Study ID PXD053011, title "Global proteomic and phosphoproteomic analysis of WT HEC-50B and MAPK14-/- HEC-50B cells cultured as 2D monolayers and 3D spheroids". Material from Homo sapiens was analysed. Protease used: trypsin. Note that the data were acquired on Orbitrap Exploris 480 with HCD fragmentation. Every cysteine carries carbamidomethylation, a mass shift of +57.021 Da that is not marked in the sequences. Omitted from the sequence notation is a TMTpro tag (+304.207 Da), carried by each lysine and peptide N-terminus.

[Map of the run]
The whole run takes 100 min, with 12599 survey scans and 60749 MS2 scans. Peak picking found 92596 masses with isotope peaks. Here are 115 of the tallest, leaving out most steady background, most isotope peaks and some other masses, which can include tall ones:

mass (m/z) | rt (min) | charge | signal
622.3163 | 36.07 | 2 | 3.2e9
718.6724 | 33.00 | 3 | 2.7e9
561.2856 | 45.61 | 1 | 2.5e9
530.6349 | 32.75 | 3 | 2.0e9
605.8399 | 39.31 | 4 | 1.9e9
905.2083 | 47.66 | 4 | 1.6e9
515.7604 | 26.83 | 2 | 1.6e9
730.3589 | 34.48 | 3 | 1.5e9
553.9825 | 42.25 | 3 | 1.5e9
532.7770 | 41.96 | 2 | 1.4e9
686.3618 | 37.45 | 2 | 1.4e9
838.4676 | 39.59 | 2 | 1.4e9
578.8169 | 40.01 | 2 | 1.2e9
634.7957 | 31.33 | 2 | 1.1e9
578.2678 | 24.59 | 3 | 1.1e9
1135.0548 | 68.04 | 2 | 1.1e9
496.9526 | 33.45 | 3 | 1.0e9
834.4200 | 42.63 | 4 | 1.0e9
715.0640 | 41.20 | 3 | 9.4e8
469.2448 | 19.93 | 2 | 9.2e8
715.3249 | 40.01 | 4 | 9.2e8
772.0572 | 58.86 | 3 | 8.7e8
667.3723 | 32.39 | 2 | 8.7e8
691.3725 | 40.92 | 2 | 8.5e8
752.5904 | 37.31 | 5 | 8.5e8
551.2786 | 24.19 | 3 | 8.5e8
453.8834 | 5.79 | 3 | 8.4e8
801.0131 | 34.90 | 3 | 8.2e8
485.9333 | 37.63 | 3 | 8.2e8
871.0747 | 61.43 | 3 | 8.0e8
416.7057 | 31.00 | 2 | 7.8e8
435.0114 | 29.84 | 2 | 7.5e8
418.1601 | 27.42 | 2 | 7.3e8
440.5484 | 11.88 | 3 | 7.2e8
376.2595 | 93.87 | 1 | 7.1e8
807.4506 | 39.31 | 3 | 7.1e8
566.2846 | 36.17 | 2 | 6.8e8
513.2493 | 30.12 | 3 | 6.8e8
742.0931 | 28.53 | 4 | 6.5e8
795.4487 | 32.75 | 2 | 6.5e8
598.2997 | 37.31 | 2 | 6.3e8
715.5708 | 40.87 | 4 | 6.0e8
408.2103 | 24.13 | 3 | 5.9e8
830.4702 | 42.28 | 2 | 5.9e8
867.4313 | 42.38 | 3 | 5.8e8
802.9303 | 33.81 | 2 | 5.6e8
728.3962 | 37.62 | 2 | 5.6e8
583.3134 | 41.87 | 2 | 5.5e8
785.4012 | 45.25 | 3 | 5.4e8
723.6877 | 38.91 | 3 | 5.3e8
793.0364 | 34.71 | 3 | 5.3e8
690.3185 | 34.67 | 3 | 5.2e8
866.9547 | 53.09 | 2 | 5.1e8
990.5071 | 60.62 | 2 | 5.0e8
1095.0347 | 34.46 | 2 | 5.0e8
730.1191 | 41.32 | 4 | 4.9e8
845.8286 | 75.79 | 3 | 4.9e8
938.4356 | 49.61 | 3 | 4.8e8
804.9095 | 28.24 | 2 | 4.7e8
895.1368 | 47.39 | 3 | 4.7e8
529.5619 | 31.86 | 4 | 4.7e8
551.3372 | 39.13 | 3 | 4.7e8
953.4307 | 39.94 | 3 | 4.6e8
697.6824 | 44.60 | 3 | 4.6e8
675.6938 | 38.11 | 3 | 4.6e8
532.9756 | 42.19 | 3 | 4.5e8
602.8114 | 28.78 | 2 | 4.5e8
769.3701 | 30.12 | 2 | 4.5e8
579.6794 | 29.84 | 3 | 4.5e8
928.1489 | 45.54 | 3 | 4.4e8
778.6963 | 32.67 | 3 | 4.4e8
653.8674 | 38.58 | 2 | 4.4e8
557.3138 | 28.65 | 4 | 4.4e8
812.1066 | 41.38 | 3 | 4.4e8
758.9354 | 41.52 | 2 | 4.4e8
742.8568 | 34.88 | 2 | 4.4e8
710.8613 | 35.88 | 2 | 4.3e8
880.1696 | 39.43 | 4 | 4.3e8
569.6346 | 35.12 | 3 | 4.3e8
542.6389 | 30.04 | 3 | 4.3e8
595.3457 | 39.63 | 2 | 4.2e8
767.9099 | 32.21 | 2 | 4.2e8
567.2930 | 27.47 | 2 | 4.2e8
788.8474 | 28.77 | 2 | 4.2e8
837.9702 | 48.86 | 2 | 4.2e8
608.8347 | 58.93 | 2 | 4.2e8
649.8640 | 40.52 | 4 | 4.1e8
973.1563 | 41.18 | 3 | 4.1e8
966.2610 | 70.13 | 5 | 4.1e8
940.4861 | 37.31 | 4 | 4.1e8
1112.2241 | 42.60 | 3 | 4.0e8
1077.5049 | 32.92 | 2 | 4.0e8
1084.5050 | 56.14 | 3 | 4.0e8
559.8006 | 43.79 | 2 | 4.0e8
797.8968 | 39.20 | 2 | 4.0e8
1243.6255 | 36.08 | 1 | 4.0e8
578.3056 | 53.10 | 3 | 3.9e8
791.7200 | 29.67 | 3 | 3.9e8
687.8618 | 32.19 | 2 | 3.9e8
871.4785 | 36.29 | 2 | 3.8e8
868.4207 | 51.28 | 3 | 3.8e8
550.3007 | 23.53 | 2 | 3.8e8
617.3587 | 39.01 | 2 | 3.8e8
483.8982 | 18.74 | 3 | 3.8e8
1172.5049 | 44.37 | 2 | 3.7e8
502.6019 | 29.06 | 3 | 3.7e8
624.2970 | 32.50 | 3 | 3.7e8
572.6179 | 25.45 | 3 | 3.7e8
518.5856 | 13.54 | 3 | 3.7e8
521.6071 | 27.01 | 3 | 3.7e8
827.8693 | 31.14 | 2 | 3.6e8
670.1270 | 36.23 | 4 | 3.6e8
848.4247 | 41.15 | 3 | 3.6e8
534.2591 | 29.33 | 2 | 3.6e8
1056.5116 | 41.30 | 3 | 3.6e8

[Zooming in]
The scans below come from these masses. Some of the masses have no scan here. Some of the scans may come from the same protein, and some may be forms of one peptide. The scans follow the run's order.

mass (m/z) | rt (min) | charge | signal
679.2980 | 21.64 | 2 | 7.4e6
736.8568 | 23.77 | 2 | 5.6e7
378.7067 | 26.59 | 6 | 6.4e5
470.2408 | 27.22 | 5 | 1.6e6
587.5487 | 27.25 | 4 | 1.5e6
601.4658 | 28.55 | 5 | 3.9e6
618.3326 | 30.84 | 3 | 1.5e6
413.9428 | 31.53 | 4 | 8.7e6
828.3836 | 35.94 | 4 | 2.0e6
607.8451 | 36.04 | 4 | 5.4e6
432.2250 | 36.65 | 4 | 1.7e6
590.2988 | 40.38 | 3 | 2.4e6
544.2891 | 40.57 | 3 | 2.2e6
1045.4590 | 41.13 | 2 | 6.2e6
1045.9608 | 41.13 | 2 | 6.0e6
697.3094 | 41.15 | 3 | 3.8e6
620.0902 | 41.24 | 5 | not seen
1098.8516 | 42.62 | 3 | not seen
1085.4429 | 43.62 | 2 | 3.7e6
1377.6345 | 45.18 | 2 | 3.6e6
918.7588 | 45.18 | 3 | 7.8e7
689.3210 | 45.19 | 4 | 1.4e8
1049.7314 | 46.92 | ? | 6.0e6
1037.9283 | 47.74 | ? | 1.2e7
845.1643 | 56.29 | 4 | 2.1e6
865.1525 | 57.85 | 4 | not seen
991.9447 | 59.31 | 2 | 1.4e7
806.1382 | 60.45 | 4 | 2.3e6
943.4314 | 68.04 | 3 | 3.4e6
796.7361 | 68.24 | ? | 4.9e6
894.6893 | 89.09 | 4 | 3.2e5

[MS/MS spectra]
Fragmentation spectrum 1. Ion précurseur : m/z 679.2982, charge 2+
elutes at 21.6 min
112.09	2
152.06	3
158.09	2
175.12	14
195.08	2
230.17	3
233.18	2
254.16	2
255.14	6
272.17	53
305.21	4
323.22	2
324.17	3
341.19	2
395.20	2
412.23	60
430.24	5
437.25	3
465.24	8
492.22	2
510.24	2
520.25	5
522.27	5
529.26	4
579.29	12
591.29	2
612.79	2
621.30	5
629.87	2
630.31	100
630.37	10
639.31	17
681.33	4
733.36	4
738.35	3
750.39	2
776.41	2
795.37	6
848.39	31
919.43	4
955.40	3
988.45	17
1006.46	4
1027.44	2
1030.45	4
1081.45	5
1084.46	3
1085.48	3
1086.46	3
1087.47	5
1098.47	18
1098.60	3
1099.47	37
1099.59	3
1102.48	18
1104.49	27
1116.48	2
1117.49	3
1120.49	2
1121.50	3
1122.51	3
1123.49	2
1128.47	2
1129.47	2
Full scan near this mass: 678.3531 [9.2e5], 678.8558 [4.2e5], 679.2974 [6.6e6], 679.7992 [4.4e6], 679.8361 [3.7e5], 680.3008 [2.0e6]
Candidate: CGGPGDAS[Phospho]PR
Probability correct: 99%
What each peak is: immonium R-NH3 (112.09), y1-NH3 (158.09), y1 (175.12), y2-H2O (254.16), y2-NH3 (255.14), y2 (272.17), whole tag (305.21), y3-H3PO4 (341.19), y4-H3PO4 (412.23), a1 (437.25), b1 (465.24), b2 (522.27), b3 (579.29), p-H3PO4²⁺ (630.31), y7-H3PO4 (681.33), b5 (733.36), y8-H3PO4 (738.35), y9-H3PO4 (795.37), b6 (848.39), b7 (919.43), b8-H3PO4 (988.45)

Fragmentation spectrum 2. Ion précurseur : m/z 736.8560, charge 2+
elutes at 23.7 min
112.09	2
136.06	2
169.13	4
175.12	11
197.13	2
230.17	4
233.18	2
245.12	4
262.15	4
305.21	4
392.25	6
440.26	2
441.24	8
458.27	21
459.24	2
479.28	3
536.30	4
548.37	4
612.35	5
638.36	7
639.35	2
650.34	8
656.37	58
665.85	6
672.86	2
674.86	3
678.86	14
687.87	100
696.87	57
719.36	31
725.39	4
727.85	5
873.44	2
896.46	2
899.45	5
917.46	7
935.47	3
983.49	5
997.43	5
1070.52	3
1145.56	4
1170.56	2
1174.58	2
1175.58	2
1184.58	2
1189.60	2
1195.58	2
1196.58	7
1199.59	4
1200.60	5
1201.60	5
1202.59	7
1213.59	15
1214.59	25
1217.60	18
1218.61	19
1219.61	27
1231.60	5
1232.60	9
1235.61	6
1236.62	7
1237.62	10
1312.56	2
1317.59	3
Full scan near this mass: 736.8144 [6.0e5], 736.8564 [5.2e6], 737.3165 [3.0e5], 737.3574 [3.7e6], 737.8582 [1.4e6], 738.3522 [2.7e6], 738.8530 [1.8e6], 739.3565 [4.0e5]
Candidate: SSGNS[Phospho]PTPVSR
Probability correct: 99%
What each peak is: immonium R-NH3 (112.09), internal PV-CO (169.13), y1 (175.12), internal PV (197.13), y2-NH3 (245.12), y2 (262.15), whole tag (305.21), b1 (392.25), y4-H2O (440.26), y4-NH3 (441.24), y4 (458.27), b2 (479.28), b3 (536.30), y6-H2O (638.36), y6-NH3 (639.35), b4 (650.34), y6 (656.37), p-H3PO4²⁺ (687.87), b5-H3PO4 (719.36), y7-H3PO4 (725.39), p-H2O²⁺ (727.85), y9-H3PO4 (896.46), b7-H3PO4 (917.46), y10-H3PO4 (983.49), b7-H2O (997.43)

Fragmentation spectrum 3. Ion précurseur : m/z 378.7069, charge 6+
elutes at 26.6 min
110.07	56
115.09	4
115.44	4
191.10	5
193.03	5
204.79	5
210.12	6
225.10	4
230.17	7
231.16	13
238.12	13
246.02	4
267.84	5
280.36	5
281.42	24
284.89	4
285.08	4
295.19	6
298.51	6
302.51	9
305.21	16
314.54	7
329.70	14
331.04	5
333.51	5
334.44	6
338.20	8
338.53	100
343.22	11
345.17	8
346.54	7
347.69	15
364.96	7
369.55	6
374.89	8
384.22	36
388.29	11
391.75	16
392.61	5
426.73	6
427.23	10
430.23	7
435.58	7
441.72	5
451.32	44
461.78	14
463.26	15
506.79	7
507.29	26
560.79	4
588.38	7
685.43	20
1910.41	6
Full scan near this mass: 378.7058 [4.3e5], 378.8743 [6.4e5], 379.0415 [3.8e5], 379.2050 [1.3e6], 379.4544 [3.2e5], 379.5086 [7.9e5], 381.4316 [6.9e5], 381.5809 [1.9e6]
Candidate: RSPRPDHPGT[Phospho]PPHK
Probability correct: 99%
What each peak is: immonium H (110.07), b1²⁺ (231.16), b4³⁺ (267.84), whole tag (305.21), b6³⁺ (338.53), y3²⁺ (343.22), b7³⁺ (384.22), y4²⁺ (391.75), b9³⁺ (435.58), y1 (451.32), y6-H3PO4²⁺ (461.78), b6²⁺ (507.29), y2 (588.38), y3 (685.43)

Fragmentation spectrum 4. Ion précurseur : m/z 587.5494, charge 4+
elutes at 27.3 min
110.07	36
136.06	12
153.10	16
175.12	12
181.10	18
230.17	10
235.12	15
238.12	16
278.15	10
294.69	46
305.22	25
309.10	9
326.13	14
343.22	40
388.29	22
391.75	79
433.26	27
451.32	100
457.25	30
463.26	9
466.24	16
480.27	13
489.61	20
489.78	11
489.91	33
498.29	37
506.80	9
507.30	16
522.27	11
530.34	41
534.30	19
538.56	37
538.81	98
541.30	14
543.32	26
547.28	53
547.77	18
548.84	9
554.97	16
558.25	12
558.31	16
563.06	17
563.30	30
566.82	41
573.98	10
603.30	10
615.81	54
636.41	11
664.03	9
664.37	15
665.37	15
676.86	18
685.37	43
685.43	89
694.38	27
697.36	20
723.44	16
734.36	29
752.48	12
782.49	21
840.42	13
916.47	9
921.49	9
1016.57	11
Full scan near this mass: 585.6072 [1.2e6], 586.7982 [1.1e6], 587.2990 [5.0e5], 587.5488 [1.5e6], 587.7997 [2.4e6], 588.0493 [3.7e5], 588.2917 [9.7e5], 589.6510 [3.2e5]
Against scan 3, the neutral mass is about 79.97 Da heavier. Shared peaks include scan 3's y1, y3, y3²⁺ and y4²⁺. Moved by the same mass, divided by the ion's charge: scan 3's b6²⁺ to 547.28.
Candidate: RS[Phospho]PRPDHPGT[Phospho]PPHK
Probability correct: 99%
What each peak is: immonium H (110.07), internal HP (235.12), y2²⁺ (294.69), whole tag (305.22), y3²⁺ (343.22), y4²⁺ (391.75), y5-H3PO4²⁺ (433.26), y1 (451.32), internal PRPD (466.24), b6-H3PO4²⁺ (498.29), b2-H3PO4 (530.34), b6²⁺ (547.28), p-H3PO4⁴⁺ (563.06), p-H3PO4⁴⁺+i (563.30), b7-H3PO4²⁺ (566.82), internal PRPDH (603.30), b7²⁺ (615.81), y3 (685.43), b10-H3PO4²⁺ (734.36), y4 (782.49)

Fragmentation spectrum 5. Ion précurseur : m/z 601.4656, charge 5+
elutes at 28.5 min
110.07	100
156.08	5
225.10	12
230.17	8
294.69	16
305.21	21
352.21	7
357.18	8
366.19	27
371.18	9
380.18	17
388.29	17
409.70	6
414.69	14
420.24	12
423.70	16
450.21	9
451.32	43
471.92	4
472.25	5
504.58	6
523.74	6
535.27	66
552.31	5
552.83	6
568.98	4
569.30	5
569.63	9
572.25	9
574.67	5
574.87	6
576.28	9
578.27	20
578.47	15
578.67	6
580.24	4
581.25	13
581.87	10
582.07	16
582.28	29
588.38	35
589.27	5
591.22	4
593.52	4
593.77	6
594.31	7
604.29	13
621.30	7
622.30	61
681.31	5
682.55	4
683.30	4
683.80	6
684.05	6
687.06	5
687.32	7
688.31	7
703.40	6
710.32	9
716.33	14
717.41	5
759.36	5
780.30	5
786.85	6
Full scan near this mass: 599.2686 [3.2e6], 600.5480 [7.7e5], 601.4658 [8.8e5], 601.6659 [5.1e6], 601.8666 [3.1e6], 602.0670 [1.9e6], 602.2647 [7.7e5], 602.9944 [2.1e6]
Candidate: no reliable match

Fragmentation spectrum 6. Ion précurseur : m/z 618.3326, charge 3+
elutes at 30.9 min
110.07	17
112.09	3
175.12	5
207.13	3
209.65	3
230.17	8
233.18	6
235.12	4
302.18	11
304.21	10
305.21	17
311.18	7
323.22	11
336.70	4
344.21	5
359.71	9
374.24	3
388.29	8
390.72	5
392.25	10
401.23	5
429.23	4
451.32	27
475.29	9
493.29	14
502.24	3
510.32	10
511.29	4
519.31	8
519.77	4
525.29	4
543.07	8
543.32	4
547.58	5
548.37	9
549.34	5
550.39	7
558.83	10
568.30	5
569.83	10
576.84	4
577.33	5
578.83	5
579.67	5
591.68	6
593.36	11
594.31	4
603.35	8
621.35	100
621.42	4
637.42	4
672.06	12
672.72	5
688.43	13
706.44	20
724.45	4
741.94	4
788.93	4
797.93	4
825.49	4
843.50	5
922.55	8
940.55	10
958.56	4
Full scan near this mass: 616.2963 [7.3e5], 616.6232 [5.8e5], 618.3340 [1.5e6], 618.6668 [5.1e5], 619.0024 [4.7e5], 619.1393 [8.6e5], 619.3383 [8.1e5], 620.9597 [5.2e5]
Candidate: STQPPPHS[Phospho]SVK
Probability correct: 90%
Other candidates: STQPPPHSS[Phospho]VK (confidence 10%)
The peaks do not settle the modification site.
What each peak is (best match): immonium H (110.07), internal PH-CO (207.13), internal PH (235.12), whole tag (305.21), b1 (392.25), internal PPPH (429.23), y1 (451.32), b2-H2O (475.29), b2 (493.29), y7-H3PO4²⁺ (519.31), y6²⁺ (519.77), b7²⁺ (525.29), y2 (550.39), y7²⁺ (568.30), a3 (593.36), b3-H2O (603.35), b3 (621.35), y3 (637.42), y4-H3PO4 (706.44), y5-H3PO4 (843.50), y6-H3PO4 (940.55)

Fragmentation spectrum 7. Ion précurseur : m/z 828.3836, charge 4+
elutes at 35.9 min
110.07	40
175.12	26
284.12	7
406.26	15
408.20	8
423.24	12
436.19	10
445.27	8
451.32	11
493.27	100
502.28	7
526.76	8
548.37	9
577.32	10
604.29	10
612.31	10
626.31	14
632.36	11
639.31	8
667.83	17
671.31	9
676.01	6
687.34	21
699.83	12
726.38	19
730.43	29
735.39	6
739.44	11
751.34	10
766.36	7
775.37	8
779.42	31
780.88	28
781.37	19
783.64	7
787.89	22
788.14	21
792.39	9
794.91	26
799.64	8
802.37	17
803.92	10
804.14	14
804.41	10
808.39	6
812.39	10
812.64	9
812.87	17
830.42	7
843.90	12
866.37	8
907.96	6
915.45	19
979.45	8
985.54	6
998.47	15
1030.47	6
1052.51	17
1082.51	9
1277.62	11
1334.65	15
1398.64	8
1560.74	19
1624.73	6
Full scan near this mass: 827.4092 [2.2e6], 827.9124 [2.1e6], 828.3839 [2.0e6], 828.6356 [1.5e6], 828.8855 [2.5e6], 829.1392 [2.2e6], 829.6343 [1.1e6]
Candidate: TPEGRAS[Phospho]PAPGSGHPEGPGAHLDM[Oxidation]NSLDR
Probability correct: 90%
What each peak is: immonium H (110.07), y1 (175.12), internal PEG (284.12), b1 (406.26), b5²⁺ (423.24), internal PGSGH (436.19), b7-H3PO4²⁺ (493.27), b9-H3PO4²⁺ (577.32), b9²⁺ (626.31), b3 (632.36), y12-CH4SO²⁺ (639.31), y13-CH4SO²⁺ (667.83), y12²⁺ (671.31), y6-CH4SO (687.34), y13²⁺ (699.83), b13-H3PO4²⁺ (726.38), y6 (751.34), b13-H2O²⁺ (766.36), b13²⁺ (775.37), b14-H3PO4²⁺ (794.91), y7-CH4SO (802.37), p-CH4SO⁴⁺ (812.39), p-CH4SO⁴⁺+i (812.64), y15²⁺ (812.87), b14²⁺ (843.90), y7 (866.37), b16-H3PO4²⁺ (907.96), y8-CH4SO (915.45), y8 (979.45), b7-H3PO4 (985.54), y20-CH4SO²⁺ (998.47), y20²⁺ (1030.47), y9-CH4SO (1052.51), y12-CH4SO (1277.62), y13-CH4SO (1334.65), y13 (1398.64), y15-CH4SO (1560.74), y15 (1624.73)

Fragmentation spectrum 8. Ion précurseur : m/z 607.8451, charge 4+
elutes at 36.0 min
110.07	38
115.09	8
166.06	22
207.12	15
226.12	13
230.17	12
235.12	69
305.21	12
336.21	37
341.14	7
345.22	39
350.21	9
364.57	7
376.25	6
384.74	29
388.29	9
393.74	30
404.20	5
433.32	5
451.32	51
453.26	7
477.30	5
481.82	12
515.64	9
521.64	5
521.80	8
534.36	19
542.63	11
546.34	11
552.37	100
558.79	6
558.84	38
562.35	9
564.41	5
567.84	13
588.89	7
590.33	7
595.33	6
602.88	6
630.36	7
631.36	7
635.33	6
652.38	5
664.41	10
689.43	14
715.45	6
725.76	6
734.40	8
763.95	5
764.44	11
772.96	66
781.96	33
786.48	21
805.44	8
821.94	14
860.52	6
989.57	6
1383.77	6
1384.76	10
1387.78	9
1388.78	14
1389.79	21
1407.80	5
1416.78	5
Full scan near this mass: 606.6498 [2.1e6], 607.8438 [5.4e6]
Candidate: RKS[Phospho]ELPQDPHTK
Probability correct: 99%
What each peak is: immonium H (110.07), internal PH-CO (207.12), internal PQ (226.12), internal PH (235.12), whole tag (305.21), y3-H2O²⁺ (336.21), internal PQD (341.14), y3²⁺ (345.22), y4-H2O²⁺ (384.74), y4²⁺ (393.74), y1 (451.32), b3-H3PO4²⁺ (481.82), y2-H2O (534.36), b4-H3PO4²⁺ (546.34), y2 (552.37), b4²⁺ (595.33), b5-H3PO4²⁺ (602.88), y3 (689.43), b7-H3PO4²⁺ (715.45), b8-H3PO4²⁺ (772.96), y4 (786.48), b8²⁺ (821.94)

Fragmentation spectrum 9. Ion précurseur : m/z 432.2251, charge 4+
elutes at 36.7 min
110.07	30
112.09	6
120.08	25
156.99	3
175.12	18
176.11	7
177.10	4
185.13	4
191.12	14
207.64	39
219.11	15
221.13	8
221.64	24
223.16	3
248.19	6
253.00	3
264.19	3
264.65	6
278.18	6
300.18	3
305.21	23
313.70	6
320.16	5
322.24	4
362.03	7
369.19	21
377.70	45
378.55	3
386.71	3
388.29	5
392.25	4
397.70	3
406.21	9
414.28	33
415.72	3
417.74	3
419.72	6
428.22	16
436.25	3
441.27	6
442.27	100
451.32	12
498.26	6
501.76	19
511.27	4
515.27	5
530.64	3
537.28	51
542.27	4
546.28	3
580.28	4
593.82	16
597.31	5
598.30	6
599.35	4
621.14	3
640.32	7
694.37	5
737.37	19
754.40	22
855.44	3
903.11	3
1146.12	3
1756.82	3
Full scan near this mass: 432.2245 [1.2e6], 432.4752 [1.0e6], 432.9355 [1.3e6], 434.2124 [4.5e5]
Candidate: HIAFTPES[Phospho]QRR
Probability correct: 65%
What each peak is: immonium H (110.07), immonium R-NH3 (112.09), immonium F (120.08), y1 (175.12), internal IA (185.13), internal AF-CO (191.12), internal AF (219.11), b1²⁺ (221.64), y4-H3PO4²⁺ (264.65), b2²⁺ (278.18), whole tag (305.21), b3²⁺ (313.70), internal AFT (320.16), y6-H3PO4²⁺ (377.70), a1 (414.28), y7-H3PO4²⁺ (428.22), y3-H2O (441.27), b1 (442.27), y8-H3PO4²⁺ (501.76), y9-H3PO4²⁺ (537.28), y10-H3PO4²⁺ (593.82), y6-H3PO4 (754.40), y7-H3PO4 (855.44)

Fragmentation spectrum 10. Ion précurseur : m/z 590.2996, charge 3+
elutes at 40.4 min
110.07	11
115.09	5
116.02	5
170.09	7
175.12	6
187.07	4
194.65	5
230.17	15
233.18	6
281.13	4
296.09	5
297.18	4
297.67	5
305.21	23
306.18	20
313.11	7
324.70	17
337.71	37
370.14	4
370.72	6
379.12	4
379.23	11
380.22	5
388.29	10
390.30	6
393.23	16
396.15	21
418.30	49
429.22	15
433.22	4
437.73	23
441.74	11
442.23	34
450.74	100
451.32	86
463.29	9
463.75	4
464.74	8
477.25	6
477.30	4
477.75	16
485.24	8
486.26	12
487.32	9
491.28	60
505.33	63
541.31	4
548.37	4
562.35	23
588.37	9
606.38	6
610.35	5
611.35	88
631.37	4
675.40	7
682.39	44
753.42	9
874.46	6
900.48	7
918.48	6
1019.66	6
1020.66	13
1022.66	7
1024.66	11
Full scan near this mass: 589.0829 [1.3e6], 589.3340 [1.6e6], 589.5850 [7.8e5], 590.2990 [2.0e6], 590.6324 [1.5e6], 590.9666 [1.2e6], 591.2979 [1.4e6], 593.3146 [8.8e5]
Candidate: LSTS[Phospho]QDAACK
Probability correct: 95%
What each peak is: y2-NH3²⁺ (297.67), whole tag (305.21), y2²⁺ (306.18), a1 (390.30), b1 (418.30), y1 (451.32), b2-H2O (487.32), b2 (505.33), b3-H2O (588.37), b3 (606.38), y2 (611.35), b4-H3PO4 (675.40), y3 (682.39), y4 (753.42), b6-H3PO4 (918.48)

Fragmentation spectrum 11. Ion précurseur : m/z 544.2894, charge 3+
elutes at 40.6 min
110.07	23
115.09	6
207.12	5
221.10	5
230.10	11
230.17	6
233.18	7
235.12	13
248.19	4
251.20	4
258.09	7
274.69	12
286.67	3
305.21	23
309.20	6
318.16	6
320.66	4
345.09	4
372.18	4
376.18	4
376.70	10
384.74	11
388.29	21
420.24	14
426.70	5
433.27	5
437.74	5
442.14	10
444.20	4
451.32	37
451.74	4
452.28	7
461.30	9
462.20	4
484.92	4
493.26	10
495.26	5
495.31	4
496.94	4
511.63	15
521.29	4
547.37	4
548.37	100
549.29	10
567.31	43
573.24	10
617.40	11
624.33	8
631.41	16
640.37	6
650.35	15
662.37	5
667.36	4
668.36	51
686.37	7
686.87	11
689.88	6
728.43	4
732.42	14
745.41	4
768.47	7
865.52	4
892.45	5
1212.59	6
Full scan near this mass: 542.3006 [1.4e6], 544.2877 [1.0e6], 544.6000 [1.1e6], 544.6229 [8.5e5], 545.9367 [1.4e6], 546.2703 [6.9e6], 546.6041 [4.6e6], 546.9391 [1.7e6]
Candidate: FDTPHT[Phospho]PK
Probability correct: 99%
What each peak is: immonium H (110.07), internal PH-CO (207.12), internal PH (235.12), y2²⁺ (274.69), whole tag (305.21), y4-H3PO4²⁺ (384.74), y5-H3PO4²⁺ (433.27), y1 (451.32), b5²⁺ (451.74), b1 (452.28), b6-H3PO4²⁺ (493.26), p-H3PO4³⁺ (511.63), y2 (548.37), b2 (567.31), y3-H3PO4 (631.41), a3 (640.37), b3-H2O (650.35), b3 (668.36), y4-H3PO4 (768.47), y5-H3PO4 (865.52)

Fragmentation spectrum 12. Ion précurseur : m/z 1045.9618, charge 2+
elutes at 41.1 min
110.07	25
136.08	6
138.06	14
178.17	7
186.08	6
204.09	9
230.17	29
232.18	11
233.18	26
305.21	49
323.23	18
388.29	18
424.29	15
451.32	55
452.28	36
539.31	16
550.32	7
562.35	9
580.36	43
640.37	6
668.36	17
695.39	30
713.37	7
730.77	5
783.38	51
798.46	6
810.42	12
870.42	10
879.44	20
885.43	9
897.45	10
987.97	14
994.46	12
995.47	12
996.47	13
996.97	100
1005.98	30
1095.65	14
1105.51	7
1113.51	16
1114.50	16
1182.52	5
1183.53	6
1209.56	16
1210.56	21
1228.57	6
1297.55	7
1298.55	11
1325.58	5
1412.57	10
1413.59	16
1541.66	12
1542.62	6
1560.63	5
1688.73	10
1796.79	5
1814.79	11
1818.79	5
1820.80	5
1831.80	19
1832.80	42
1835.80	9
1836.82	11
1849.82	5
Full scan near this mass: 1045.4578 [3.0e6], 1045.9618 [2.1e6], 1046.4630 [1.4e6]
Candidate: FSEDSQDS[Phospho]DDEK with an M+1 precursor
Probability correct: 99%
What each peak is: whole tag (305.21), a1 (424.29), y1 (451.32), b1 (452.28), b2 (539.31), y2-H2O (562.35), y2 (580.36), a3 (640.37), b3 (668.36), y3 (695.39), b4 (783.38), y4 (810.42), b5 (870.42), y5-H3PO4 (879.44), y6-H3PO4 (994.46), y6-H3PO4+i (995.47), p-H3PO4²⁺ (996.47), p-H3PO4²⁺+i (996.97), b7 (1113.51), b8-H3PO4 (1182.52), b8-H3PO4+i (1183.53), y8-H3PO4 (1209.56), y8-H3PO4+i (1210.56), b9-H3PO4 (1297.55), b9-H3PO4+i (1298.55), b10-H3PO4 (1412.57)

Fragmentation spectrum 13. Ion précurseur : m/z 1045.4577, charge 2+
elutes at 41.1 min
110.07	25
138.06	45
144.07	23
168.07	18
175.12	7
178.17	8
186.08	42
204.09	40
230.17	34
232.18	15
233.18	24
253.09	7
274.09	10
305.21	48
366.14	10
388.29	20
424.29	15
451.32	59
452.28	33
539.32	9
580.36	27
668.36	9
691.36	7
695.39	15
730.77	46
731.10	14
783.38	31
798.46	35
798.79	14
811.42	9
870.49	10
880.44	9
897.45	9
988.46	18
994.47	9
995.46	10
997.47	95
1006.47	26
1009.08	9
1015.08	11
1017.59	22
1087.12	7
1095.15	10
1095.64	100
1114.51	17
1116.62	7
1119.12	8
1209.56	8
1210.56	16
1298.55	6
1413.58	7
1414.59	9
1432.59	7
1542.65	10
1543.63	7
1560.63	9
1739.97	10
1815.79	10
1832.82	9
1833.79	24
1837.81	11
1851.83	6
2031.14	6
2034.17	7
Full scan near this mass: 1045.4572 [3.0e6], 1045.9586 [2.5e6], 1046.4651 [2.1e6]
Candidate: FSEDS[Phospho]QDSDDEK
Probability correct: 95%
Other candidates: FSEDSQDS[Phospho]DDEK (confidence 5%)
The peaks do not settle the modification site.
What each peak is (best match): whole tag (305.21), a1 (424.29), y1 (451.32), b1 (452.28), b2 (539.32), y2 (580.36), b3 (668.36), y3 (695.39), b4 (783.38), y5 (897.45), y6-H2O (994.47), y8-H3PO4 (1209.56)

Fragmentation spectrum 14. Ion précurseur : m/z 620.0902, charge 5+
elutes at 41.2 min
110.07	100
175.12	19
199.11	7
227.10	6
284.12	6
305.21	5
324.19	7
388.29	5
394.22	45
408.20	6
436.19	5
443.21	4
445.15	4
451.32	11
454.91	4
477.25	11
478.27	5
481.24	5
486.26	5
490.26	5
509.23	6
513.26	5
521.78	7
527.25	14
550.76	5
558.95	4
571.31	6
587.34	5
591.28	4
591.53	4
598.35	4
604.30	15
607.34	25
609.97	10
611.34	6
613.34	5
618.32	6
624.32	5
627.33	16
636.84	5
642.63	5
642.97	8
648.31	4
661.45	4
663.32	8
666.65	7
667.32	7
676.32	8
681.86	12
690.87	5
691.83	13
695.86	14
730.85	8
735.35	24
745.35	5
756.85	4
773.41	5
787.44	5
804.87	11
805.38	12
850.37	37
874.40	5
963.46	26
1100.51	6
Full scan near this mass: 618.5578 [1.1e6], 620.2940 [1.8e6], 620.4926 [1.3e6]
Candidate: EGRAS[Phospho]PAPGSGHPEGPGAHLDMNSLDR
Probability correct: 99%
What each peak is: immonium H (110.07), y1 (175.12), internal PE-CO (199.11), internal PE (227.10), internal PEG (284.12), whole tag (305.21), b3²⁺ (324.19), b5-H3PO4²⁺ (394.22), internal PGSGH (436.19), b5²⁺ (443.21), b7-H3PO4²⁺ (478.27), y4 (490.26), internal PEGPGA (509.23), b7²⁺ (527.25), y9²⁺ (550.76), b15³⁺ (591.28), y5 (604.30), b11-H3PO4²⁺ (627.33), b17³⁺ (642.63), b17³⁺+i (642.97), y12²⁺ (663.32), b11-H2O²⁺ (667.32), b11²⁺ (676.32), y13²⁺ (691.83), b12-H3PO4²⁺ (695.86), y6 (735.35), b5-H3PO4 (787.44), y15²⁺ (804.87), y15²⁺+i (805.38), y7 (850.37), y8 (963.46), y9 (1100.51)

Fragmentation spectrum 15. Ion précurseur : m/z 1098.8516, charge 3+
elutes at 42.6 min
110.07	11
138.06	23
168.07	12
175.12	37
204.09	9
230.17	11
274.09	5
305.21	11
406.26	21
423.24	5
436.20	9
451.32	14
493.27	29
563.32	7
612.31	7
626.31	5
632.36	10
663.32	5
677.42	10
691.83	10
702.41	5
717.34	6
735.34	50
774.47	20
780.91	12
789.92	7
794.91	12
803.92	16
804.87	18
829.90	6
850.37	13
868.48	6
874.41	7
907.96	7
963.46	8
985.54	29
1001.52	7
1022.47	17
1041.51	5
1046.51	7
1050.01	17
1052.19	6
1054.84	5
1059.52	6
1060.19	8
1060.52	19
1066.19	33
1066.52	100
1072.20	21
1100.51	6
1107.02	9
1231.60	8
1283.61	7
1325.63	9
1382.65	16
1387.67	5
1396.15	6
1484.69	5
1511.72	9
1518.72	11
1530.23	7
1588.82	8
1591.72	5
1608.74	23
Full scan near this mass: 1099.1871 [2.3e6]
Compared with scan 7, the neutral mass is about 15.97 Da lighter. The peaks in common include that scan's b1, b3, b5²⁺, b9²⁺ and y1. Moved by the same mass, divided by the ion's charge: that scan's y8 to 963.46, y12²⁺ to 663.32, y13 to 1382.65, y13²⁺ to 691.83, y15 to 1608.74.
Candidate: TPEGRAS[Phospho]PAPGSGHPEGPGAHLDMNSLDR
Probability correct: 99%
What each peak is: immonium H (110.07), y1 (175.12), whole tag (305.21), b1 (406.26), b5²⁺ (423.24), internal PGSGH (436.20), b7-H3PO4²⁺ (493.27), b9²⁺ (626.31), b3 (632.36), y12²⁺ (663.32), y13²⁺ (691.83), y6-H2O (717.34), y6 (735.34), b14-H3PO4²⁺ (794.91), y15²⁺ (804.87), y7 (850.37), b16-H3PO4²⁺ (907.96), y8 (963.46), b7-H3PO4 (985.54), y20²⁺ (1022.47), p-H3PO4³⁺ (1066.19), p-H3PO4³⁺+i (1066.52), y9 (1100.51), b23-H3PO4²⁺ (1231.60), y12 (1325.63), y13 (1382.65), b11-H2O (1387.67), y28-H3PO4²⁺ (1396.15), b14-H3PO4 (1588.82), y15-NH3 (1591.72), y15 (1608.74)

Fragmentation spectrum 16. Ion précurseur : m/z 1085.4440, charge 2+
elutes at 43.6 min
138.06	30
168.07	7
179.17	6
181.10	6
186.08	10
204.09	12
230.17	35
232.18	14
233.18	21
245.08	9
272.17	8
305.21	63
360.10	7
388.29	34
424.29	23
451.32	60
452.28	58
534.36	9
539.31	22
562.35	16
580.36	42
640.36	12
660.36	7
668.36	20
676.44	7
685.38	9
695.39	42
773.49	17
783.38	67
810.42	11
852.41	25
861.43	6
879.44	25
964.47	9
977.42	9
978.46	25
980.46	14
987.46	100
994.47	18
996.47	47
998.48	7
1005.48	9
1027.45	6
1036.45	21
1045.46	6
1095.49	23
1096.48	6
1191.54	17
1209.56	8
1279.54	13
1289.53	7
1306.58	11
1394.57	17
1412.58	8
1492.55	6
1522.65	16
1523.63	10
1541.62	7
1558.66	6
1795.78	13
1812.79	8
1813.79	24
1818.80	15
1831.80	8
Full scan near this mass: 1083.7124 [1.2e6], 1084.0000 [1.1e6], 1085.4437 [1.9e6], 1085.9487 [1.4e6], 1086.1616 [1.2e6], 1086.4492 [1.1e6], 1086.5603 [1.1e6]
Relative to scan 13, the neutral mass is about 79.97 Da heavier. Shared peaks include that scan's b1, b2, b3, b4, y1, y2 and y3. Shifted by that mass: scan 13's y5 to 977.42.
Candidate: FSEDS[Phospho]QDS[Phospho]DDEK
Probability correct: 99%
What each peak is: internal ED (245.08), whole tag (305.21), internal DDE (360.10), a1 (424.29), y1 (451.32), b1 (452.28), b2 (539.31), y2-H2O (562.35), y2 (580.36), a3 (640.36), b3 (668.36), y3 (695.39), b4 (783.38), y4 (810.42), b5-H3PO4 (852.41), y5-H3PO4 (879.44), y5 (977.42), b6-H3PO4 (980.46), y6-H3PO4 (994.47), p-H3PO4²⁺ (1036.45), b7-H3PO4 (1095.49), y8-H3PO4 (1289.53), b10-H3PO4 (1492.55)

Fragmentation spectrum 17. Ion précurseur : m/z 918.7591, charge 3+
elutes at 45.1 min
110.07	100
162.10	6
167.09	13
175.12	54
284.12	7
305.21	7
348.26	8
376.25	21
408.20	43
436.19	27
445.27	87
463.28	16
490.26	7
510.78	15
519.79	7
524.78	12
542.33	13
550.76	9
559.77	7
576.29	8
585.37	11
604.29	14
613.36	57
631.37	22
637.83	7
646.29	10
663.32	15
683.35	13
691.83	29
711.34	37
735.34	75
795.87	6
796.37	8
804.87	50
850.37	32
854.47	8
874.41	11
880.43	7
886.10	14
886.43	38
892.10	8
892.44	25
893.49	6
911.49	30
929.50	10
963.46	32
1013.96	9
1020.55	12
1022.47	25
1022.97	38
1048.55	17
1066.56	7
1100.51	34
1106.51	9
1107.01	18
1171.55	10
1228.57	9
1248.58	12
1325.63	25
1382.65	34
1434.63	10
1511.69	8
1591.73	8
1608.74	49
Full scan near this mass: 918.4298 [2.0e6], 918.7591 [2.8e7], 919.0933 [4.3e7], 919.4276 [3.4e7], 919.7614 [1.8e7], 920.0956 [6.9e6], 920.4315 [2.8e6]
Relative to scan 14, this peptide measures about 342.16 Da lighter. The peaks in common include that scan's y6, y7, y8, y9, y9²⁺, y12²⁺, y13²⁺ and y15²⁺.
Candidate: AS[Phospho]PAPGSGHPEGPGAHLDMNSLDR
Probability correct: 99%
What each peak is: immonium H (110.07), y1 (175.12), internal PEG (284.12), whole tag (305.21), a1 (348.26), b1 (376.25), internal PGSGH (436.19), b2-H3PO4 (445.27), y4 (490.26), b9-H3PO4²⁺ (524.78), b3-H3PO4 (542.33), y9²⁺ (550.76), b4-H3PO4 (613.36), b11-H3PO4²⁺ (637.83), y12²⁺ (663.32), a4 (683.35), y13²⁺ (691.83), b4 (711.34), y6 (735.34), y15-H2O²⁺ (795.87), y15-H2O²⁺+i (796.37), y15²⁺ (804.87), y7 (850.37), b7-H3PO4 (854.47), p-H3PO4³⁺ (886.10), p-H3PO4³⁺+i (886.43), b8-H3PO4 (911.49), y8 (963.46), y20-NH3²⁺ (1013.96), y20²⁺ (1022.47), y20²⁺+i (1022.97), b9-H3PO4 (1048.55), y9 (1100.51), y22²⁺ (1106.51), y22²⁺+i (1107.01), y10 (1171.55), y11 (1228.57), y12 (1325.63), y13 (1382.65), y14 (1511.69), y15-NH3 (1591.73), y15 (1608.74)

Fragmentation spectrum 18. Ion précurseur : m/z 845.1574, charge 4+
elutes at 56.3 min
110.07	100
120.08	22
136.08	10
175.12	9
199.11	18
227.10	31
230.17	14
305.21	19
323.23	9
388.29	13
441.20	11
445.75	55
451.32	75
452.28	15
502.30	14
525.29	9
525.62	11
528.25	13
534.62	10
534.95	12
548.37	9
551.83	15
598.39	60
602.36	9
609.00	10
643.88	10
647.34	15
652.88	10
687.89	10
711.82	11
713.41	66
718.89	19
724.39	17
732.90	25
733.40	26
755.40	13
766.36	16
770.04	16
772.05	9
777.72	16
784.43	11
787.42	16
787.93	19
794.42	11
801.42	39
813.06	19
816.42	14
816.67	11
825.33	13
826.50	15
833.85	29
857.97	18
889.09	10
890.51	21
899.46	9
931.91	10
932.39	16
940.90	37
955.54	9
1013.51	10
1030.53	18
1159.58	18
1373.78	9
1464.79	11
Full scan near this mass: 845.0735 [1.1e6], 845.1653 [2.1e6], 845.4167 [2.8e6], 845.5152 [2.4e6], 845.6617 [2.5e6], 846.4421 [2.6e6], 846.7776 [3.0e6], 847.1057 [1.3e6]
Candidate: RNTVDLVTTCHIHS[Phospho]SSDDEIDFK
Probability correct: 35%
Other candidates: RNTVDLVTTCHIHSS[Phospho]SDDEIDFK (confidence 30%); RNTVDLVTTCHIHSSS[Phospho]DDEIDFK (confidence 25%)
The peaks do not settle the modification site.
What each peak is (best match): immonium H (110.07), immonium F (120.08), whole tag (305.21), b5²⁺ (445.75), y1 (451.32), b6²⁺ (502.30), b11³⁺ (534.62), b11³⁺+i (534.95), b7²⁺ (551.83), y2 (598.39), b8²⁺ (602.36), b9-H2O²⁺ (643.88), b9²⁺ (652.88), y3 (713.41), b10-NH3²⁺ (724.39), b10²⁺ (732.90), b10²⁺+i (733.40), b11²⁺ (801.42), y4 (826.50), b12²⁺ (857.97), b5 (890.51), y5 (955.54), b10 (1464.79)

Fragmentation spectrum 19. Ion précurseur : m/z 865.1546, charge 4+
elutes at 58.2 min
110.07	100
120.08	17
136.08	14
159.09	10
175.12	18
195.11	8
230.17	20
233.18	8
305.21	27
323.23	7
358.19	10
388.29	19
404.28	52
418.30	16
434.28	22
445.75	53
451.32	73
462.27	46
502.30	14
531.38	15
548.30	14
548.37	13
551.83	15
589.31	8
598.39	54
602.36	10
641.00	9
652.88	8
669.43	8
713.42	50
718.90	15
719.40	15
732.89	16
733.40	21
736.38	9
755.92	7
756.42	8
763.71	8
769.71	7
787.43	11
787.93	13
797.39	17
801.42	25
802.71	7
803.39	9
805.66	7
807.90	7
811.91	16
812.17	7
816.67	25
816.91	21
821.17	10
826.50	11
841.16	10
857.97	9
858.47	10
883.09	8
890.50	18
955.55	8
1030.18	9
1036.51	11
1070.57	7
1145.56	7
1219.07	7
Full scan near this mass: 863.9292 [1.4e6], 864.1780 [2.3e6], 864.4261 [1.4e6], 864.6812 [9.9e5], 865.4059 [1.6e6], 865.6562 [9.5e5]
Candidate: RNTVDLVTTCHIHS[Phospho]S[Phospho]SDDEIDFK
Probability correct: 40%
Other candidates: RNTVDLVTTCHIHS[Phospho]SS[Phospho]DDEIDFK (confidence 30%); RNTVDLVTTCHIHSS[Phospho]S[Phospho]DDEIDFK (confidence 25%)
The peaks do not settle the modification site.
What each peak is (best match): immonium H (110.07), immonium F (120.08), whole tag (305.21), b5²⁺ (445.75), y1 (451.32), b6²⁺ (502.30), b7²⁺ (551.83), y2 (598.39), b8²⁺ (602.36), b9²⁺ (652.88), y3 (713.42), b10²⁺ (732.89), b10²⁺+i (733.40), b11²⁺ (801.42), y4 (826.50), b12²⁺ (857.97), b12²⁺+i (858.47), b5 (890.50), y5 (955.55), y6 (1070.57)

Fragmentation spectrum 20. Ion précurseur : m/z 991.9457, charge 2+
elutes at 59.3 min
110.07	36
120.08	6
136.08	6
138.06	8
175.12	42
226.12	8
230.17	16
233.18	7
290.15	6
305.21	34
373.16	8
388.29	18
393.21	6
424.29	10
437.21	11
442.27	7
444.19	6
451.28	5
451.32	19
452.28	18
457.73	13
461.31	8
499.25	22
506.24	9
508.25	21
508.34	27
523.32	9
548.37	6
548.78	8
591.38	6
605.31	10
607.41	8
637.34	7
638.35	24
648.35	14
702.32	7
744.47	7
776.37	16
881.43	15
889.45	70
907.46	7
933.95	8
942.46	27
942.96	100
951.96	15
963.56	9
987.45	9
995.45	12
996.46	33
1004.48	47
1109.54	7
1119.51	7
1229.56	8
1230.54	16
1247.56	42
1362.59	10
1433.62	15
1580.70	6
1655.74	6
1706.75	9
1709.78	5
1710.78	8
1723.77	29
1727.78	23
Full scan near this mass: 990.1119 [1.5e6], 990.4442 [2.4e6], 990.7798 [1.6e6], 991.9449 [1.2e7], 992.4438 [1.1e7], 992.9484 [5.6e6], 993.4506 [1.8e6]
Candidate: FADQDDIGNVS[Phospho]FDR
Probability correct: 99%
What each peak is: immonium F (120.08), y1 (175.12), y2 (290.15), whole tag (305.21), a1 (424.29), y3 (437.21), b1 (452.28), y4-H3PO4 (506.24), b2 (523.32), y5-H3PO4 (605.31), b3 (638.35), y7-H3PO4 (776.37), b5 (881.43), y8-H3PO4 (889.45), p-H3PO4²⁺ (942.96), b6 (996.46), y9-H3PO4 (1004.48), b7 (1109.54), y10-H3PO4 (1119.51), y11-H3PO4 (1247.56), y12-H3PO4 (1362.59), y13-H3PO4 (1433.62)

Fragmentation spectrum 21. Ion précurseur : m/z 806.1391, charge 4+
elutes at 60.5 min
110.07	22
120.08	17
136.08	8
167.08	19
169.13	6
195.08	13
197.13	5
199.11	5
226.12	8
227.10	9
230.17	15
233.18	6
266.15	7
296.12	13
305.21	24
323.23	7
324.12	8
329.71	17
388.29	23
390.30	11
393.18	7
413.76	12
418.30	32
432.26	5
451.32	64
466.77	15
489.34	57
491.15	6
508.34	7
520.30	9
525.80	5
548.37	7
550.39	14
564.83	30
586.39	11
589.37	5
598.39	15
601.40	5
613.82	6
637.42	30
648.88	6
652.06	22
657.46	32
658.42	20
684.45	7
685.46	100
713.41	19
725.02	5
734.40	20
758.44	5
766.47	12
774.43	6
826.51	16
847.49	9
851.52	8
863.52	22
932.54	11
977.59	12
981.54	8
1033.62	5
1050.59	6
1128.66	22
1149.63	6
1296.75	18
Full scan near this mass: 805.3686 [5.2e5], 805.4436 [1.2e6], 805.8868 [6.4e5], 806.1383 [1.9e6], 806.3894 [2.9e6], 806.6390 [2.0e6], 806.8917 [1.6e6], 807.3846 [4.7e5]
Candidate: NTVDLVT[Phospho]TCHIHSSSDDEIDFK
Probability correct: 20%
Other candidates: NTVDLVTTCHIHS[Phospho]SSDDEIDFK (confidence 20%); NTVDLVTTCHIHSS[Phospho]SDDEIDFK (confidence 15%); NTVDLVTTCHIHSSS[Phospho]DDEIDFK (confidence 15%)
The peaks do not settle the modification site.
What each peak is (best match): immonium H (110.07), immonium F (120.08), whole tag (305.21), y4²⁺ (413.76), y1 (451.32), b2 (520.30), y2 (598.39), y3 (713.41), b4 (734.40), b5 (847.49)

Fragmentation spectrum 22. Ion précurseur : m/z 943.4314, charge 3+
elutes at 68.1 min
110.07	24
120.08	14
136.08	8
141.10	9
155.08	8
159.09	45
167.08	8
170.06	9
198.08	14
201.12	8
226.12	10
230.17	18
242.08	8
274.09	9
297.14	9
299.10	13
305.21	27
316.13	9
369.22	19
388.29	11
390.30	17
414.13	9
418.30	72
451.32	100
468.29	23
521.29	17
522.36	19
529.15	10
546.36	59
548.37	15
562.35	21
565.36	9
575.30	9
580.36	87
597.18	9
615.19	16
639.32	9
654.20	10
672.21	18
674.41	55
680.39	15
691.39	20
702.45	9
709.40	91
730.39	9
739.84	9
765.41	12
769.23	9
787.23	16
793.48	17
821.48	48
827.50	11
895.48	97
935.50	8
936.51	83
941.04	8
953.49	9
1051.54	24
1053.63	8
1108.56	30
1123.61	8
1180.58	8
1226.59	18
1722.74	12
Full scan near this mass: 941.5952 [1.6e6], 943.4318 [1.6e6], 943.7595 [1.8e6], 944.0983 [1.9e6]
Candidate: IQQFDDGGS[Phospho]DEEDIWEEK
Probability correct: 99%
What each peak is: immonium F (120.08), immonium W (159.09), whole tag (305.21), internal WE (316.13), a1 (390.30), b1 (418.30), y1 (451.32), b2 (546.36), y2-H2O (562.35), y2 (580.36), b3 (674.41), y3-H2O (691.39), y3 (709.40), a4 (793.48), b4 (821.48), y4 (895.48), b5 (936.51), b6 (1051.54), b7 (1108.56), b13-H3PO4 (1722.74)

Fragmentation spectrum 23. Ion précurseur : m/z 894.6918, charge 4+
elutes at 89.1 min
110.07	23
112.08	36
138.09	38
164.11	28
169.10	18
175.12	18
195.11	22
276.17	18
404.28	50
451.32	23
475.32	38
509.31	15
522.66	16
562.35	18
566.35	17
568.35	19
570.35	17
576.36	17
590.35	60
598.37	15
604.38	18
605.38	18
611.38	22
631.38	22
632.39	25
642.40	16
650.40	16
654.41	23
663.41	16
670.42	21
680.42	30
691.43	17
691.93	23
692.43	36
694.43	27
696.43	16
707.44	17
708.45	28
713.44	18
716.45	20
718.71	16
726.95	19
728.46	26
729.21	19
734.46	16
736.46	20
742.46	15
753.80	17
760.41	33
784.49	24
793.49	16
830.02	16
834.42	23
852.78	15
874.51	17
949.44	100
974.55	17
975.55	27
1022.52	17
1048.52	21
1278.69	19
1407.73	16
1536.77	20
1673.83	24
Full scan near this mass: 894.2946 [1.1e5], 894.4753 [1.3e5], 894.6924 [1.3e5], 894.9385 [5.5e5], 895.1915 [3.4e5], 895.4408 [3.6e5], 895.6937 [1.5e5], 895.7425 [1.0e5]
Candidate: VADEDDVDNEEAALLHEEATMTIEELLTR
Probability correct: 90%
What each peak is: immonium H (110.07), y1 (175.12), y2 (276.17), b1 (404.28), b2 (475.32), a3 (562.35), b3 (590.35), y5 (631.38), b5 (834.42), b6 (949.44), y8 (974.55), b7 (1048.52)

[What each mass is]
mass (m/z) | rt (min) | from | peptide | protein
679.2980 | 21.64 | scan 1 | CGGPGDAS[Phospho]PR | WEE1
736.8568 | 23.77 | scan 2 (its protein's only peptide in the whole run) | SSGNS[Phospho]PTPVSR | BAG4 (rests on one peptide)
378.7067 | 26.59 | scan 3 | RSPRPDHPGT[Phospho]PPHK | WEE1
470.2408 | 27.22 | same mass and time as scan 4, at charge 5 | RS[Phospho]PRPDHPGT[Phospho]PPHK | WEE1
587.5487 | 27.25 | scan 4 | RS[Phospho]PRPDHPGT[Phospho]PPHK | WEE1
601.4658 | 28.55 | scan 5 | unassigned | -
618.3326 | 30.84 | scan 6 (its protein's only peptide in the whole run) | STQPPPHS[Phospho]SVK (site uncertain) | AGFG2 (rests on one peptide)
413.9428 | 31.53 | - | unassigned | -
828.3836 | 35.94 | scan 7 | TPEGRAS[Phospho]PAPGSGHPEGPGAHLDM[Oxidation]NSLDR | TOMM70
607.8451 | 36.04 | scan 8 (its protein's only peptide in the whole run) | RKS[Phospho]ELPQDPHTK | PPP2R5C (rests on one peptide)
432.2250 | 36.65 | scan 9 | HIAFTPES[Phospho]QRR (uncertain) | PPP6R3, if the peptide is right
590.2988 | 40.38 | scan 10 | LSTS[Phospho]QDAACK | PPP6R3
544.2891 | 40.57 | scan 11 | FDTPHT[Phospho]PK | WEE1
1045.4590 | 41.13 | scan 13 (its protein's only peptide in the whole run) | FSEDS[Phospho]QDSDDEK (site uncertain) | PTGES3 (rests on one peptide)
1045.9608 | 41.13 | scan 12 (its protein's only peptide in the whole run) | FSEDSQDS[Phospho]DDEK with an M+1 precursor | PTGES3 (rests on one peptide)
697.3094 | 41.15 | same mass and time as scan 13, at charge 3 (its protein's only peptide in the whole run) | FSEDS[Phospho]QDSDDEK (site uncertain) | PTGES3 (rests on one peptide)
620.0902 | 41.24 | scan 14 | EGRAS[Phospho]PAPGSGHPEGPGAHLDMNSLDR | TOMM70
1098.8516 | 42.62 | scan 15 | TPEGRAS[Phospho]PAPGSGHPEGPGAHLDMNSLDR | TOMM70
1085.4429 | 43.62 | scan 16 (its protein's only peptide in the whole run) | FSEDS[Phospho]QDS[Phospho]DDEK | PTGES3 (rests on one peptide)
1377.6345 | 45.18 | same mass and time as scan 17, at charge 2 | AS[Phospho]PAPGSGHPEGPGAHLDMNSLDR | TOMM70
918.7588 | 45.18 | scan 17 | AS[Phospho]PAPGSGHPEGPGAHLDMNSLDR | TOMM70
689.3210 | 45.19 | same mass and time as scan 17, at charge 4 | AS[Phospho]PAPGSGHPEGPGAHLDMNSLDR | TOMM70
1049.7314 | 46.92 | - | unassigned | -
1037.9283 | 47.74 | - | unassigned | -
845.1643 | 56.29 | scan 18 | RNTVDLVTTCHIHS[Phospho]SSDDEIDFK (site uncertain) | PPP6R3
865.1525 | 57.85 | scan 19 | RNTVDLVTTCHIHS[Phospho]S[Phospho]SDDEIDFK (site uncertain) | PPP6R3
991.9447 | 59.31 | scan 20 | FADQDDIGNVS[Phospho]FDR | PPP6R3
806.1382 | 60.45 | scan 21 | NTVDLVT[Phospho]TCHIHSSSDDEIDFK (only a guess) | PPP6R3, if the peptide is right
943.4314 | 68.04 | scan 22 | IQQFDDGGS[Phospho]DEEDIWEEK | PPP6R3
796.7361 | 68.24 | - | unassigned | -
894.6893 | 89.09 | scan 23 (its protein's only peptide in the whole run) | VADEDDVDNEEAALLHEEATMTIEELLTR | PPM1G (rests on one peptide)

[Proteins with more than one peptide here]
- Scans 1, 3, 4 and 11: 3 peptides of Wee1-like protein kinase (WEE1, P30291). These scans cover residues 143-152, 164-177 and 185-192 of its 646 residues.
- Scans 7, 14, 15 and 17: 3 peptides of Mitochondrial import receptor subunit TOM70 (TOMM70, O94826). These scans cover residues 85-113 of its 608 residues.
- Scans 10, 18, 19, 20 and 22: 4 peptides of Serine/threonine-protein phosphatase 6 regulatory subunit 3 (PPP6R3, Q5H9R7). These scans cover residues 510-532, 569-582, 609-626 and 822-831 of its 873 residues. Scans 9 and 21 may belong here too.